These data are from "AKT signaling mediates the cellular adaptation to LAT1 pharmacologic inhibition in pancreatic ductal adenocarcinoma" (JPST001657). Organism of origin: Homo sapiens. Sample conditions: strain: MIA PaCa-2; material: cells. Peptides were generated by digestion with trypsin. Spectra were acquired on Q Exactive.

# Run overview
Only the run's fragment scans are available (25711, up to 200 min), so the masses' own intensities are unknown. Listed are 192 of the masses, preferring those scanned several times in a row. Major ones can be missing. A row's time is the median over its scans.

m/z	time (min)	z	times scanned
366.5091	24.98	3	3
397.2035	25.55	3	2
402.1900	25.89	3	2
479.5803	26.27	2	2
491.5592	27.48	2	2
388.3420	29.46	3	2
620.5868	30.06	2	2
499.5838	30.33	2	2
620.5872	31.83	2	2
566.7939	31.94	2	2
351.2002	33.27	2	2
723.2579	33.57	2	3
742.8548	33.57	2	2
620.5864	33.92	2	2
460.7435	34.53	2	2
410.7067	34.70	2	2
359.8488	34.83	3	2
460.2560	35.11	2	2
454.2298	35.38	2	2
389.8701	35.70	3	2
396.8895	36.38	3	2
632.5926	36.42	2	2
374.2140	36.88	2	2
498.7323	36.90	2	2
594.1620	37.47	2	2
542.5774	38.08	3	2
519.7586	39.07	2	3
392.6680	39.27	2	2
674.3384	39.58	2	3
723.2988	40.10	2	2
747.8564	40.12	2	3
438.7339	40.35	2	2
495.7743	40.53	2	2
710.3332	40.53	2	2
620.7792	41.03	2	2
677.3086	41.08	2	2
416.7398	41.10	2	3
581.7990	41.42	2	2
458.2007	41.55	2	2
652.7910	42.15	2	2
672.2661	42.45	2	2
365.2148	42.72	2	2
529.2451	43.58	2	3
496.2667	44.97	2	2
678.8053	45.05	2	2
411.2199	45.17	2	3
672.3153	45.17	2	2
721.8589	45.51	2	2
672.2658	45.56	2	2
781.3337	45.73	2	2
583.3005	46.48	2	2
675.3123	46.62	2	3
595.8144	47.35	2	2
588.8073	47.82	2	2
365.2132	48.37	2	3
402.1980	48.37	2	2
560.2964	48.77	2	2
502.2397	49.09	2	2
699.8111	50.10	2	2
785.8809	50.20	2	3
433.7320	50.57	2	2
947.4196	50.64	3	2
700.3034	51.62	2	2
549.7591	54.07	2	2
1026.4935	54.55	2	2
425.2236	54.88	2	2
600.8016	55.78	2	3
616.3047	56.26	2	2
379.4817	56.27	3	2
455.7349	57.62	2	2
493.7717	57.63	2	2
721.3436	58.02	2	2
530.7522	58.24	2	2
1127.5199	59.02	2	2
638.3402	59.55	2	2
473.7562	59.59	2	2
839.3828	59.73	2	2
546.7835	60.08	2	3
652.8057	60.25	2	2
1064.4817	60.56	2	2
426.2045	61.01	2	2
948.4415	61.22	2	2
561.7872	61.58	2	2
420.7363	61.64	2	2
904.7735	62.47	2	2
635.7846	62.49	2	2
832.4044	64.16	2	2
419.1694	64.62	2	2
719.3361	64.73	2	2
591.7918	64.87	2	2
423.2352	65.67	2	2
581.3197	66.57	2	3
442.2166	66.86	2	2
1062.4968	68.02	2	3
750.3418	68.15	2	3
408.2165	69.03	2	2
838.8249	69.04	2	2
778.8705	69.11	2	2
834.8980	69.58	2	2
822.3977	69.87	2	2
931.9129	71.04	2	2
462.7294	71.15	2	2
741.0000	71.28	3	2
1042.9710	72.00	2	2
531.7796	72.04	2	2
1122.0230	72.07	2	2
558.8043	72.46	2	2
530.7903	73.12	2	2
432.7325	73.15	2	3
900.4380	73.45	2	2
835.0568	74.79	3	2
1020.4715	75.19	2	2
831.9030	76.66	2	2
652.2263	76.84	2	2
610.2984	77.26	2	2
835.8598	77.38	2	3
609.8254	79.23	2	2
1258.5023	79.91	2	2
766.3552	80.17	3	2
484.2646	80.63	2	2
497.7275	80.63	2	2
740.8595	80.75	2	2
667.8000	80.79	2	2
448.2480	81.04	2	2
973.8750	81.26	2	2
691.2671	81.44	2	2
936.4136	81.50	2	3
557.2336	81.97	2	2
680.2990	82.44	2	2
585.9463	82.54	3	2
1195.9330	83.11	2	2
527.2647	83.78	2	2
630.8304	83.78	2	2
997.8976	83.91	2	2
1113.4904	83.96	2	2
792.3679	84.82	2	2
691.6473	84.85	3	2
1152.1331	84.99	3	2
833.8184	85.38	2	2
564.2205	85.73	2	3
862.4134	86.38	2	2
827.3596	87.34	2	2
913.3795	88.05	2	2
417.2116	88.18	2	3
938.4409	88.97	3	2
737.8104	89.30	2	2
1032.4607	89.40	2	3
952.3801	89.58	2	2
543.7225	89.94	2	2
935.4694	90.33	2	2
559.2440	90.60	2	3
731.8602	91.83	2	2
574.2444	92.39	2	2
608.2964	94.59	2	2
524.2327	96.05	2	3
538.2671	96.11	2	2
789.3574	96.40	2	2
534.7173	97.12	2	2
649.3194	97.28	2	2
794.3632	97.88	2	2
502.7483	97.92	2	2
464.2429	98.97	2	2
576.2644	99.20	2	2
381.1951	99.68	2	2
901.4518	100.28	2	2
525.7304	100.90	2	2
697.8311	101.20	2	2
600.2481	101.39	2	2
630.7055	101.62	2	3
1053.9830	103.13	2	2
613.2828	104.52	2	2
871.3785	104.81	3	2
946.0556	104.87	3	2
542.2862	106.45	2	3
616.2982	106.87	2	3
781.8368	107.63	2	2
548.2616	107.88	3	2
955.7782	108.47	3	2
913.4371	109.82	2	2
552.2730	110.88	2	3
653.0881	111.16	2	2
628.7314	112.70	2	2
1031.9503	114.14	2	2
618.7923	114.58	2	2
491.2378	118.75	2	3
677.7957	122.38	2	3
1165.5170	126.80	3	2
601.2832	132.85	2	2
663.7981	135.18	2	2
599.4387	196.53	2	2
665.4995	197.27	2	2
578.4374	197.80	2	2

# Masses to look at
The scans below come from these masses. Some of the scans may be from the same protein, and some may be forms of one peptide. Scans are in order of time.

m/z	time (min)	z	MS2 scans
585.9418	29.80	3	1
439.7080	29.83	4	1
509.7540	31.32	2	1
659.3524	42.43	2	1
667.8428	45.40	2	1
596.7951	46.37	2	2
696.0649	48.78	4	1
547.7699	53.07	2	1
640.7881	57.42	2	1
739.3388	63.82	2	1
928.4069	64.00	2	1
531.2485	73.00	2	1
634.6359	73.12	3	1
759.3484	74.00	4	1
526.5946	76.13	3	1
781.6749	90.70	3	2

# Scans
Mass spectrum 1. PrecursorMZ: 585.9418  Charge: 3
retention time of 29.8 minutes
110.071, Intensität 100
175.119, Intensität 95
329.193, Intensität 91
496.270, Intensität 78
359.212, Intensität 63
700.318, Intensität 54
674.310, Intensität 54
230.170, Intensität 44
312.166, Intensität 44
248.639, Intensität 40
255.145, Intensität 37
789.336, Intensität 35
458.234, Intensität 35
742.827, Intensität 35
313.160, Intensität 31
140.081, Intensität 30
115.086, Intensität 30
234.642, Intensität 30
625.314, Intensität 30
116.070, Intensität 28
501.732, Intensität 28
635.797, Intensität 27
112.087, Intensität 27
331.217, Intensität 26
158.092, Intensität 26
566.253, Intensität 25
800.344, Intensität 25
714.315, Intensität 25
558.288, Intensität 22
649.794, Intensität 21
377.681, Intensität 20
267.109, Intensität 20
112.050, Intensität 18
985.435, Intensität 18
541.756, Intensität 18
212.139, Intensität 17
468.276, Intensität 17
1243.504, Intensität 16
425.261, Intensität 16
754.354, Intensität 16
Interpretation: [TMT6plex]-EHEEGRDSEEGPR (0.99)
Ion assignments: 110.071: H immonium | 175.119: y(1) | 329.193: y(3) | 496.270: b(2) | 359.212: b(1) | 674.310: y(6) | 230.170: tag ion | 312.166: y(3)-NH3 | 248.639: b(2)²⁺ | 255.145: y(2)-NH3 | 789.336: y(7) | 458.234: y(4) | 742.827: b(11)²⁺ | 313.160: b(3)²⁺ | 625.314: b(3) | 501.732: y(9)²⁺ | 112.087: R-NH3 immonium | 331.217: a(1) | 158.092: y(1)-NH3 | 566.253: y(10)²⁺ | 714.315: b(10)²⁺ | 649.794: b(9)²⁺ | 377.681: b(4)²⁺ | 267.109: internal-HE | 985.435: y(9)-NH3 | 541.756: b(7)²⁺ | 468.276: a(2) | 754.354: b(4)

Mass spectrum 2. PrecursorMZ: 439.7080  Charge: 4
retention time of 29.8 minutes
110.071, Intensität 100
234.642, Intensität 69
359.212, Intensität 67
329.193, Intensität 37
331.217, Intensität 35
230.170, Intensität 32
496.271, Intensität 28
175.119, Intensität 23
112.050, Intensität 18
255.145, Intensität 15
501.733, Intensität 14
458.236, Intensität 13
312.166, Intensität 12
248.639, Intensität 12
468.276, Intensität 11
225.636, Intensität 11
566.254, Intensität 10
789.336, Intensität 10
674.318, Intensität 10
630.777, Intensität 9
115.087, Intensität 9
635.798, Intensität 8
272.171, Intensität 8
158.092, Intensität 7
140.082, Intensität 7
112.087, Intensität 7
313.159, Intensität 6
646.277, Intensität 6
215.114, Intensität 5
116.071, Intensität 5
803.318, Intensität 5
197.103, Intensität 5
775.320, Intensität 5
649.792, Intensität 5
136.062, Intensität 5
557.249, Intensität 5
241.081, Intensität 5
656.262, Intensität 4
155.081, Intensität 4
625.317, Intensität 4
The same neutral mass as scan 1, at another charge and at about the same time. Recurring here: that scan's b(3)²⁺, b(9)²⁺, y(1), y(3), y(4), y(7), y(9)²⁺ and y(10)²⁺.
Interpretation: [TMT6plex]-EHEEGRDSEEGPR (0.99)
Ion assignments: 110.071: H immonium | 359.212: b(1) | 329.193: y(3) | 331.217: a(1) | 230.170: tag ion | 496.271: b(2) | 175.119: y(1) | 255.145: y(2)-NH3 | 501.733: y(9)²⁺ | 458.236: y(4) | 312.166: y(3)-NH3 | 248.639: b(2)²⁺ | 468.276: a(2) | 566.254: y(10)²⁺ | 789.336: y(7) | 630.777: y(11)²⁺ | 272.171: y(2) | 158.092: y(1)-NH3 | 112.087: R-NH3 immonium | 313.159: b(3)²⁺ | 649.792: b(9)²⁺ | 557.249: y(10)-H2O²⁺ | 155.081: internal-GP | 625.317: b(3)

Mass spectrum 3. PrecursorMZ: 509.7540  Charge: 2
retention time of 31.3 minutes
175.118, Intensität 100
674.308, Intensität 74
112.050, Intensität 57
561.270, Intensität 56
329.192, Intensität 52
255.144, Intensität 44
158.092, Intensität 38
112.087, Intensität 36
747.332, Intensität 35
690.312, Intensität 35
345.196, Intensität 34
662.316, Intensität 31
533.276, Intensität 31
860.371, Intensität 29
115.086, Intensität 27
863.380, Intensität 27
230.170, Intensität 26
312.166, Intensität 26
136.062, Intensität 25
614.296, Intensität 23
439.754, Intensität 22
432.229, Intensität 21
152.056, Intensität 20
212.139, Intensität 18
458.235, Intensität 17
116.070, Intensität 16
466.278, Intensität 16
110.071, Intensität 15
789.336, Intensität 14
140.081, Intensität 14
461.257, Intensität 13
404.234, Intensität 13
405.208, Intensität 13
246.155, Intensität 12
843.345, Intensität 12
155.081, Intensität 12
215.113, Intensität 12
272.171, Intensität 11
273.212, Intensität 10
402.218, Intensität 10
Against scan 2, this peptide measures about 737.31 Da lighter. The peaks in common include that scan's y(1), y(2), y(3) and y(4).
Interpretation: [TMT6plex]-DSEEGPR (0.99)
Ion assignments: 175.118: y(1) | 674.308: y(6) | 561.270: b(3) | 329.192: y(3) | 255.144: y(2)-NH3 | 158.092: y(1)-NH3 | 112.087: R-NH3 immonium | 747.332: b(5) | 690.312: b(4) | 345.196: b(1) | 662.316: a(4) | 533.276: a(3) | 230.170: tag ion | 312.166: y(3)-NH3 | 432.229: b(2) | 458.235: y(4) | 404.234: a(2) | 155.081: internal-GP | 272.171: y(2)

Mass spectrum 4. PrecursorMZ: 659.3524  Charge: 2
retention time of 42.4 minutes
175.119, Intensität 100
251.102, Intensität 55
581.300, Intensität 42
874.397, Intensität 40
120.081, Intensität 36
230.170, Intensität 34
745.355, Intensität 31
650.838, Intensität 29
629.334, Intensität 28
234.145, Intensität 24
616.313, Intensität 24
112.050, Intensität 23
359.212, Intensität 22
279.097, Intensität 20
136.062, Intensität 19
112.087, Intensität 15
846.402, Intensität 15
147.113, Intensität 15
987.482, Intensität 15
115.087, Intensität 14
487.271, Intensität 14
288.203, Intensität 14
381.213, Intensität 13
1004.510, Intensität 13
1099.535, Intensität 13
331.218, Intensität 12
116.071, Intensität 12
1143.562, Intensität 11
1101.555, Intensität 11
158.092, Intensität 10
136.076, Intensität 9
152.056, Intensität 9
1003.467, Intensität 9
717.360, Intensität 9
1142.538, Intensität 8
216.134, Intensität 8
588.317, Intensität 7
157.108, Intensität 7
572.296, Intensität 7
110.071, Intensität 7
Interpretation: [TMT6plex]-EQEEELRR (0.99)
Ion assignments: 175.119: y(1) | 874.397: b(5) | 230.170: tag ion | 745.355: b(4) | 650.838: parent-NH3²⁺ | 616.313: b(3) | 359.212: b(1) | 112.087: R-NH3 immonium | 846.402: a(5) | 987.482: b(6) | 487.271: b(2) | 331.218: y(2) | 158.092: y(1)-NH3 | 717.360: a(4) | 588.317: a(3) | 157.108: y(1)-H2O | 572.296: b(7)²⁺

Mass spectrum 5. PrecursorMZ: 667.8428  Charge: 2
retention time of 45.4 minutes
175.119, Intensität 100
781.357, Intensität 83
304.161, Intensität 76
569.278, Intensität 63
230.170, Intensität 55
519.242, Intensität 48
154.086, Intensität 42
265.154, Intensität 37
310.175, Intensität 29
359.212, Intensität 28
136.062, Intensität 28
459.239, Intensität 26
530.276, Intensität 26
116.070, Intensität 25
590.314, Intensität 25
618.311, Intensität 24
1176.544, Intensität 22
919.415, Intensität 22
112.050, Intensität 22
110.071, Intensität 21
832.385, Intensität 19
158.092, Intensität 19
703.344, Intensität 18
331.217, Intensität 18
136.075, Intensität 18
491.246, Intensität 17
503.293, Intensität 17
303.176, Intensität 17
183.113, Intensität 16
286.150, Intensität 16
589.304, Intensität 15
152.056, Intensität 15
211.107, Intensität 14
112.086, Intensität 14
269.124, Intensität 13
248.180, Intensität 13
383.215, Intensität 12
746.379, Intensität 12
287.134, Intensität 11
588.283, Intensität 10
Interpretation: [TMT6plex]-ETENESLQR (0.99)
Ion assignments: 175.119: y(1) | 230.170: tag ion | 359.212: b(1) | 919.415: b(6) | 832.385: b(5) | 158.092: y(1)-NH3 | 703.344: b(4) | 331.217: a(1) | 503.293: y(4) | 303.176: y(2) | 286.150: y(2)-NH3 | 589.304: b(3) | 112.086: R-NH3 immonium | 746.379: y(6)

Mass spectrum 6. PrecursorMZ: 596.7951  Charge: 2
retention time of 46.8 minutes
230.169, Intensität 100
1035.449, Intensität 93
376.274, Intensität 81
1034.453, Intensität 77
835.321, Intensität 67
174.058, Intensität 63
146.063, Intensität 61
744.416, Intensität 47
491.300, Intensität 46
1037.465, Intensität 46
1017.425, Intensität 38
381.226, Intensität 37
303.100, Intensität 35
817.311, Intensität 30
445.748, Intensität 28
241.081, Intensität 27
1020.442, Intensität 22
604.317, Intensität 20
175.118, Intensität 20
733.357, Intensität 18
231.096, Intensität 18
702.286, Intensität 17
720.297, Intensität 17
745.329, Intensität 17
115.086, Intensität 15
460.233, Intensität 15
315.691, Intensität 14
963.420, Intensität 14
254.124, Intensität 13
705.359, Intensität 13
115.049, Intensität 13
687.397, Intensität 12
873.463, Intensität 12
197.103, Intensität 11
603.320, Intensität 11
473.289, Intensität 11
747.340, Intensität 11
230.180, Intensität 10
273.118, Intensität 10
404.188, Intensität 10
Interpretation: [Acetyl]-MEEGGRDK[TMT6plex] (0.98)
Ion assignments: 230.169: tag ion | 376.274: y(1) | 174.058: b(1) | 146.063: a(1) | 744.416: y(5)-NH3 | 491.300: y(2) | 381.226: y(5)²⁺ | 303.100: b(2) | 817.311: b(7) | 445.748: y(6)²⁺ | 702.286: b(6) | 687.397: y(4)-NH3 | 873.463: y(6)-NH3 | 473.289: y(2)-H2O

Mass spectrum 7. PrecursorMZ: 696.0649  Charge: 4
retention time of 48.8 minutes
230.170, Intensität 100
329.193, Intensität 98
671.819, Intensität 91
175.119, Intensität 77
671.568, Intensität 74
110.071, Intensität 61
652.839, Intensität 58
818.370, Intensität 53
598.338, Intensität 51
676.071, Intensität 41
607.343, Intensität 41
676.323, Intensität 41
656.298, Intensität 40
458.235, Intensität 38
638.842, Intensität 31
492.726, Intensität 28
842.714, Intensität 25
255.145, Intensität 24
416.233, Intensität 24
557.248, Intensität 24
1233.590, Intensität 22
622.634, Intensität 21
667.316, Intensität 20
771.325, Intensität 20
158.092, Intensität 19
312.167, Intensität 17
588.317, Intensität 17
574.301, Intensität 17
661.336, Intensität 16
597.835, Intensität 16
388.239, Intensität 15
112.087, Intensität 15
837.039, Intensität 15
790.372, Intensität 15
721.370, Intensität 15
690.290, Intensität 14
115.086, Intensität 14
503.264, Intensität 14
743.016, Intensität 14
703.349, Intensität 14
Against scan 1, the neutral mass is about 1025.43 Da heavier. Recurring here: scan 1's y(1), y(3) and y(4).
Interpretation: [TMT6plex]-GESAEDK[TMT6plex]EHEEGRDS[Phospho]EEGPR (0.99)
Ion assignments: 230.170: tag ion | 329.193: y(3) | 671.819: parent-H3PO4⁴⁺ M+1 | 175.119: y(1) | 671.568: parent-H3PO4⁴⁺ | 110.071: H immonium | 652.839: b(8)²⁺ | 818.370: b(6) | 656.298: y(6)-H3PO4 | 458.235: y(4) | 492.726: y(9)-H3PO4²⁺ | 255.145: y(2)-NH3 | 416.233: b(2) | 557.248: y(10)-H3PO4²⁺ | 771.325: y(7)-H3PO4 | 158.092: y(1)-NH3 | 312.167: y(3)-NH3 | 588.317: b(7)²⁺ | 574.301: b(4) | 388.239: a(2) | 112.087: R-NH3 immonium | 790.372: a(6) | 721.370: b(9)²⁺ | 503.264: b(3) | 703.349: b(5)

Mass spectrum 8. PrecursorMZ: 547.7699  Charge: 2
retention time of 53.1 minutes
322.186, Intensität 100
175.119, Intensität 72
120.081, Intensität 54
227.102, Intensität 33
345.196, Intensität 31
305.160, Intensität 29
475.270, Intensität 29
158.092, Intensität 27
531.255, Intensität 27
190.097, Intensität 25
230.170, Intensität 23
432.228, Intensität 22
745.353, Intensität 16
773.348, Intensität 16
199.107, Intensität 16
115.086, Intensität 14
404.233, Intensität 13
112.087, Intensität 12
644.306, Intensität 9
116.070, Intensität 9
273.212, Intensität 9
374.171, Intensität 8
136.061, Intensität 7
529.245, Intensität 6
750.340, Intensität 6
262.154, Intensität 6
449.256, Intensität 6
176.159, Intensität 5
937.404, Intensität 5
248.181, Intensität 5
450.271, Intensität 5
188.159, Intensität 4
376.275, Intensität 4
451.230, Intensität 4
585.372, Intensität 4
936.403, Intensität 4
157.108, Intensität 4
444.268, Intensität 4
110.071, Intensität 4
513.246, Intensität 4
Interpretation: [TMT6plex]-DSDPEFR (0.95)
Ion assignments: 322.186: y(2) | 175.119: y(1) | 120.081: F immonium | 227.102: internal-PE | 345.196: b(1) | 305.160: y(2)-NH3 | 158.092: y(1)-NH3 | 531.255: y(4)-NH3 | 230.170: tag ion | 432.228: b(2) | 745.353: a(5) | 773.348: b(5) | 199.107: internal-PE-CO | 404.233: a(2) | 112.087: R-NH3 immonium | 644.306: b(4) | 374.171: internal-PEF | 529.245: b(3)-H2O | 750.340: y(6) | 451.230: y(3) | 157.108: y(1)-H2O

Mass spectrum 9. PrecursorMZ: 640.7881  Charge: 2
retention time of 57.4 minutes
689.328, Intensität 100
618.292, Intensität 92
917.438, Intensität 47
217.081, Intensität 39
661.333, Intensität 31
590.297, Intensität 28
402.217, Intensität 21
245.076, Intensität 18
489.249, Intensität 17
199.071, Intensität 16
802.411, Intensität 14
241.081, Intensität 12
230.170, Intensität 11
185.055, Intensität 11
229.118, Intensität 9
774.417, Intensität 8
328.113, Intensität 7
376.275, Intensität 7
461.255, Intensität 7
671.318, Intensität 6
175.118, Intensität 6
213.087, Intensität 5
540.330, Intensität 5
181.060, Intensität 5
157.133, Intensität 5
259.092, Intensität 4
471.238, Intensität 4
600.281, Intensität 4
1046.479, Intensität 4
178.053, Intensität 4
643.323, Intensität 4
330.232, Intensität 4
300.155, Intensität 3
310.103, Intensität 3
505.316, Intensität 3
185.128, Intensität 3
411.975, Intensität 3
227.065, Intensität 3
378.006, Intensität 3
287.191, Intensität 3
Interpretation: [TMT6plex]-GDSEALDEES (0.99)
Ion assignments: 689.328: b(5) | 618.292: b(4) | 917.438: b(7) | 217.081: y(2)-H2O | 661.333: a(5) | 590.297: a(4) | 402.217: b(2) | 245.076: internal-DE | 489.249: b(3) | 802.411: b(6) | 241.081: internal-EE-H2O | 230.170: tag ion | 229.118: internal-LD | 774.417: a(6) | 461.255: a(3) | 671.318: b(5)-H2O | 157.133: internal-AL-CO | 259.092: internal-EE | 471.238: b(3)-H2O | 600.281: b(4)-H2O | 1046.479: b(8) | 300.155: internal-ALD | 185.128: internal-AL | 227.065: internal-DE-H2O | 287.191: b(1)

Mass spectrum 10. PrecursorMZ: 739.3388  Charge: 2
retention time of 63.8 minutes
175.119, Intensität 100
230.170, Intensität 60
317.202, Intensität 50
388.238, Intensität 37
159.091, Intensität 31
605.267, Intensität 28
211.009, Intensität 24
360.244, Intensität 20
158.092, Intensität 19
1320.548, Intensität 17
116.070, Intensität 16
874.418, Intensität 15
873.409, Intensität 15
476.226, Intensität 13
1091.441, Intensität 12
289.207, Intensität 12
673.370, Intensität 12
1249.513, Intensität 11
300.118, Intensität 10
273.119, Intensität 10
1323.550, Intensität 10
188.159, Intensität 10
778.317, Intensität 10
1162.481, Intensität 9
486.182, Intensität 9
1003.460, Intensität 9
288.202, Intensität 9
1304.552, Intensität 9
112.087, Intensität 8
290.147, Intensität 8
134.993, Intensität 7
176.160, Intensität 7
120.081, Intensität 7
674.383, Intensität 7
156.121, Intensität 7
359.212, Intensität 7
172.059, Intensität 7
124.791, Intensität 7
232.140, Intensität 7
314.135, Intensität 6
Interpretation: [TMT6plex]-SAPSEGDEWDR (0.70)
Ion assignments: 175.119: y(1) | 230.170: tag ion | 317.202: b(1) | 388.238: b(2) | 159.091: W immonium | 605.267: y(4) | 360.244: a(2) | 158.092: y(1)-NH3 | 874.418: b(7) M+1 | 873.409: b(7) | 476.226: y(3) | 289.207: a(1) | 273.119: y(2)-NH3 | 486.182: internal-PSEGD | 112.087: R-NH3 immonium | 290.147: y(2) | 314.135: internal-PSE

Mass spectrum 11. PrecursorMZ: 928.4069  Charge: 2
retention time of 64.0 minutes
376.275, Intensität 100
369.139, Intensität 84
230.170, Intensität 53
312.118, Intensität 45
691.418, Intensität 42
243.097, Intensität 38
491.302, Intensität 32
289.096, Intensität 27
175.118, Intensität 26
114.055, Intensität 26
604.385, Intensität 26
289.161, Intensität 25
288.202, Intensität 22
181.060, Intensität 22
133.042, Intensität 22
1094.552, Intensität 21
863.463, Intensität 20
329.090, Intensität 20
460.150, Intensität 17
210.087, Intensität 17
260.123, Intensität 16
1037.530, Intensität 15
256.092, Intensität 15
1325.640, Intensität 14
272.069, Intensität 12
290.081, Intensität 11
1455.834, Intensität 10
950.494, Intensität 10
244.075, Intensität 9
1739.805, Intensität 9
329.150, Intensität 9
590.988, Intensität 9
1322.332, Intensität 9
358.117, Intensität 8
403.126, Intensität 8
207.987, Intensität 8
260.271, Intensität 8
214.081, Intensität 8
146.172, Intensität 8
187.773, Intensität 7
Interpretation: [Acetyl]-AEC[Carbamidomethyl]GASGSGSSGDSLDK[TMT6plex] (0.90)
Ion assignments: 376.275: y(1) | 230.170: tag ion | 691.418: y(4) | 243.097: b(2) | 491.302: y(2) | 289.096: internal-C[Carbamidomethyl]GA | 114.055: b(1) | 604.385: y(3) | 133.042: C(cam) immonium | 1094.552: y(9) | 863.463: y(6) | 460.150: b(4) | 1037.530: y(8) | 1325.640: y(12) | 272.069: internal-EC[Carbamidomethyl]-H2O | 290.081: internal-EC[Carbamidomethyl] | 950.494: y(7) | 403.126: b(3)

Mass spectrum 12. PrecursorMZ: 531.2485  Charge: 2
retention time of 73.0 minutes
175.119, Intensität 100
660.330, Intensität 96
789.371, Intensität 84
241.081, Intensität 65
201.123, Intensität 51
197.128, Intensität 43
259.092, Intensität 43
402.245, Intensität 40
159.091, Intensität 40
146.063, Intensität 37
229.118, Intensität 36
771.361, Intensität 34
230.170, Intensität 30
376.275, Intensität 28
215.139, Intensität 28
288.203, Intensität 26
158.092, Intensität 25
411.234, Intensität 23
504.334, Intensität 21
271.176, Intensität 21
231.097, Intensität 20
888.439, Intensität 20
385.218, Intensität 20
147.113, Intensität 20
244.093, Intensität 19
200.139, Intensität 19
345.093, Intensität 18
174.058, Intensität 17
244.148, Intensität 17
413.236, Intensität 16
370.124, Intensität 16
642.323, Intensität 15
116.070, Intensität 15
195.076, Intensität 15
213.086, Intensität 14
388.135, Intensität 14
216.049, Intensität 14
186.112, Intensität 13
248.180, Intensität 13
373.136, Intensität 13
Interpretation: [Acetyl]-MVEEENIR (0.85)
Ion assignments: 175.119: y(1) | 660.330: y(5) | 789.371: y(6) | 241.081: internal-EE-H2O | 201.123: internal-VE-CO | 259.092: internal-EE | 402.245: y(3) | 146.063: a(1) | 229.118: internal-VE | 771.361: y(6)-H2O | 288.203: y(2) | 158.092: y(1)-NH3 | 271.176: y(2)-NH3 | 231.097: internal-EE-CO | 888.439: y(7) | 385.218: y(3)-NH3 | 244.093: internal-EN | 174.058: b(1) | 370.124: internal-EEE-H2O | 642.323: y(5)-H2O | 388.135: internal-EEE | 373.136: internal-EEN

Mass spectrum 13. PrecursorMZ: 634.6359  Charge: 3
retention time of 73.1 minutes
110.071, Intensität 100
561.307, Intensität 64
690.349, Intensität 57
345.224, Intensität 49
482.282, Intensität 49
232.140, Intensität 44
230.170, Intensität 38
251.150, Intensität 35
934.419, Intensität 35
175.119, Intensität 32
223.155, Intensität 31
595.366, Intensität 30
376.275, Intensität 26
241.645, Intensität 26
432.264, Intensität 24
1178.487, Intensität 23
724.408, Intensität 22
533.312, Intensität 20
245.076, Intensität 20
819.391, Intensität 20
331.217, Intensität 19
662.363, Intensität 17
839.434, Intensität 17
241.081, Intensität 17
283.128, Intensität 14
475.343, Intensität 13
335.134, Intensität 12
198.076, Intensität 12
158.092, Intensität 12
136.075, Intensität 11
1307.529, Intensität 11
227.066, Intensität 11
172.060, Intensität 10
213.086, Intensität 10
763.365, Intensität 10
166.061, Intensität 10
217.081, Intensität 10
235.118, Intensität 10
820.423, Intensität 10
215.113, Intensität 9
Interpretation: [TMT6plex]-TTEEEDEDELHIGR (0.99)
Ion assignments: 110.071: H immonium | 561.307: b(3) | 690.349: b(4) | 345.224: y(3) | 482.282: y(4) | 232.140: y(2) | 230.170: tag ion | 251.150: internal-LH | 934.419: b(6) | 175.119: y(1) | 223.155: internal-LH-CO | 595.366: y(5) | 241.645: y(4)²⁺ | 432.264: b(2) | 1178.487: b(8) | 724.408: y(6) | 533.312: a(3) | 245.076: internal-ED | 819.391: b(5) | 331.217: b(1) | 839.434: y(7) | 158.092: y(1)-NH3 | 1307.529: b(9) | 227.066: internal-ED-H2O | 217.081: internal-ED-CO | 215.113: y(2)-NH3

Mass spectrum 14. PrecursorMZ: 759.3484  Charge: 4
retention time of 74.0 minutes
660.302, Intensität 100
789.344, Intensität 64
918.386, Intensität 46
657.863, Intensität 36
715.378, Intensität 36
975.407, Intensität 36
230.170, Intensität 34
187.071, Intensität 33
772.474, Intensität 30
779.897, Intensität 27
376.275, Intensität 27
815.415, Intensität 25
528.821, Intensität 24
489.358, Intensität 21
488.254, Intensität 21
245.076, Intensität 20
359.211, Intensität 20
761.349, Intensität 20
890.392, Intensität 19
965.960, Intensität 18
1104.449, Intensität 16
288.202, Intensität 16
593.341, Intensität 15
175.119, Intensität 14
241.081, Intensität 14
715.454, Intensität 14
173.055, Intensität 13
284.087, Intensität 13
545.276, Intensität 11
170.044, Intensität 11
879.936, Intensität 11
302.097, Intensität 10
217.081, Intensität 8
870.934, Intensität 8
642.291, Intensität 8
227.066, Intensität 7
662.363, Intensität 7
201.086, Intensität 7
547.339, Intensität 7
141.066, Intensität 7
Interpretation: [TMT6plex]-EEGDEEGEGDEAEDEEQRGPELK[TMT6plex] (0.99)
Ion assignments: 660.302: b(4) | 789.344: b(5) | 918.386: b(6) | 657.863: y(9)²⁺ | 715.378: y(10)²⁺ | 975.407: b(7) | 230.170: tag ion | 187.071: internal-EG | 772.474: y(5) | 779.897: y(11)²⁺ | 376.275: y(1) | 815.415: y(12)²⁺ | 528.821: y(7)²⁺ | 489.358: y(2) | 488.254: b(2) | 245.076: internal-DE | 359.211: b(1) | 761.349: a(5) | 890.392: a(6) | 965.960: y(15)²⁺ | 1104.449: b(8) | 593.341: y(8)²⁺ | 715.454: y(4) | 173.055: internal-GD | 284.087: internal-EGD-H2O | 545.276: b(3) | 879.936: y(13)²⁺ | 302.097: internal-EGD | 217.081: internal-DE-CO | 870.934: y(13)-H2O²⁺ | 642.291: b(4)-H2O | 227.066: internal-DE-H2O | 201.086: internal-EA

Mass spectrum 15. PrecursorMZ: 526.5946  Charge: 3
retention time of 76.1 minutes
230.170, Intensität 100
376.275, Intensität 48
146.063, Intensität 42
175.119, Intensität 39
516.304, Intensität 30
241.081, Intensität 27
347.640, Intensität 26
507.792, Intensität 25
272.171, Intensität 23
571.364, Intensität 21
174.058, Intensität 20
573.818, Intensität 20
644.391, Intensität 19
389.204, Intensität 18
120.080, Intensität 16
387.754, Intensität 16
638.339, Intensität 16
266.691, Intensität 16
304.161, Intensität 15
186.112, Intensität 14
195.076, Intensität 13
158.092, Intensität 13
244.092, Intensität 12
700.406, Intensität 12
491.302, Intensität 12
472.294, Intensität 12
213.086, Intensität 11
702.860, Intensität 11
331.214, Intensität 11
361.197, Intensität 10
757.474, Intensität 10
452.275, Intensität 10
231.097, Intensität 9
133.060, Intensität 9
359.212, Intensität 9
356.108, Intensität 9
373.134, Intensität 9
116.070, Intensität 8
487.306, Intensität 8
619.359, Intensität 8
Interpretation: [Acetyl]-MEEDQELERK[TMT6plex] (0.99)
Ion assignments: 230.170: tag ion | 376.275: y(1) | 146.063: a(1) | 516.304: y(6)²⁺ | 507.792: y(6)-NH3²⁺ | 174.058: b(1) | 573.818: y(7)²⁺ | 644.391: y(3)-NH3 | 387.754: y(4)²⁺ | 638.339: y(8)²⁺ | 266.691: y(2)²⁺ | 702.860: y(9)²⁺ | 331.214: y(3)²⁺ | 757.474: y(4)-NH3 | 452.275: y(5)²⁺ | 373.134: internal-EDQ

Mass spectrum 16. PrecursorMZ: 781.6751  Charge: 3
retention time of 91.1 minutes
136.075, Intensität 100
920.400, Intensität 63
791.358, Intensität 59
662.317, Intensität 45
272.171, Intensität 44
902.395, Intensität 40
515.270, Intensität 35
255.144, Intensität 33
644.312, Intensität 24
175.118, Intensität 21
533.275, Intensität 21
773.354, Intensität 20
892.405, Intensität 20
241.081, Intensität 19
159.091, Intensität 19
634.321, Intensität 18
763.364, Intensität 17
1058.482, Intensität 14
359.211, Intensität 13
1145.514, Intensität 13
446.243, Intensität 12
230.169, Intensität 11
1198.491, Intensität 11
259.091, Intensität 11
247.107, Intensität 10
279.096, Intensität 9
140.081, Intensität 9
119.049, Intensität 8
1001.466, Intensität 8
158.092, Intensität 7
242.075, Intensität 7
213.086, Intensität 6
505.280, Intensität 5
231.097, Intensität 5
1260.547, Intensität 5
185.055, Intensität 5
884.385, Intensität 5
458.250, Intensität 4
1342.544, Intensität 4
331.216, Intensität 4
Interpretation: [TMT6plex]-ESSEEEYDSGVEEEGWPR (0.99)
Ion assignments: 136.075: Y immonium | 920.400: b(6) | 791.358: b(5) | 662.317: b(4) | 272.171: y(2) | 902.395: y(7) | 515.270: y(4) | 255.144: y(2)-NH3 | 644.312: y(5) | 175.118: y(1) | 533.275: b(3) | 773.354: y(6) | 892.405: a(6) | 241.081: internal-EE-H2O | 159.091: W immonium | 634.321: a(4) | 763.364: a(5) | 1058.482: y(9) | 359.211: b(1) | 1145.514: y(10) | 446.243: b(2) | 230.169: tag ion | 1198.491: b(8) | 259.091: internal-EE | 279.096: internal-YD | 1001.466: y(8) | 158.092: y(1)-NH3 | 505.280: a(3) | 231.097: internal-EE-CO | 1260.547: y(11) | 884.385: y(7)-H2O | 458.250: y(3) | 1342.544: b(10) | 331.216: a(1)

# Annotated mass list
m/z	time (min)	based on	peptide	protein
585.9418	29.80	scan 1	[TMT6plex]-EHEEGRDSEEGPR	HDGFL2
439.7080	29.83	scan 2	[TMT6plex]-EHEEGRDSEEGPR	HDGFL2
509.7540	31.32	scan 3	[TMT6plex]-DSEEGPR	HDGFL2
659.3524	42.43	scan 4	[TMT6plex]-EQEEELRR	HDGFL2
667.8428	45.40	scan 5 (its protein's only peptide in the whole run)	[TMT6plex]-ETENESLQR	CCDC88C (rests on one peptide)
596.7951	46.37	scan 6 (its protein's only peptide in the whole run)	[Acetyl]-MEEGGRDK[TMT6plex]	PSMD2 (rests on one peptide)
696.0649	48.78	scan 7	[TMT6plex]-GESAEDK[TMT6plex]EHEEGRDS[Phospho]EEGPR	HDGFL2
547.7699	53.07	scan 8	[TMT6plex]-DSDPEFR	PANK4
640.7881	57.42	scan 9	[TMT6plex]-GDSEALDEES	HDGFL2
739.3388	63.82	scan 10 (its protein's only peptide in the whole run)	[TMT6plex]-SAPSEGDEWDR (uncertain)	CCM2, if the peptide is right (rests on one peptide)
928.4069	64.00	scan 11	[Acetyl]-AEC[Carbamidomethyl]GASGSGSSGDSLDK[TMT6plex]	PANK4
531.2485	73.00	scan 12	[Acetyl]-MVEEENIR	WDR75
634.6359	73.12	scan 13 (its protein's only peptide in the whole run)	[TMT6plex]-TTEEEDEDELHIGR	LRP8 (rests on one peptide)
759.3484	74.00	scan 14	[TMT6plex]-EEGDEEGEGDEAEDEEQRGPELK[TMT6plex]	SUPT6H
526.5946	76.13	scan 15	[Acetyl]-MEEDQELERK[TMT6plex]	POLR1D
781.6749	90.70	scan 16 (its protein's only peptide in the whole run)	[TMT6plex]-ESSEEEYDSGVEEEGWPR	CLPX (rests on one peptide)

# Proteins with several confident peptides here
- Scans 1, 2, 3, 4, 7 and 9: 5 peptides of Hepatoma-derived growth factor-related protein 2 (HDGFL2, Q7Z4V5). These scans cover residues 334-341, 611-630 and 662-671 of its 671 residues.
- Scans 8 and 11: 2 peptides of 4'-phosphopantetheine phosphatase (PANK4, Q9NVE7). These scans cover residues 2-18 and 172-178 of its 773 residues.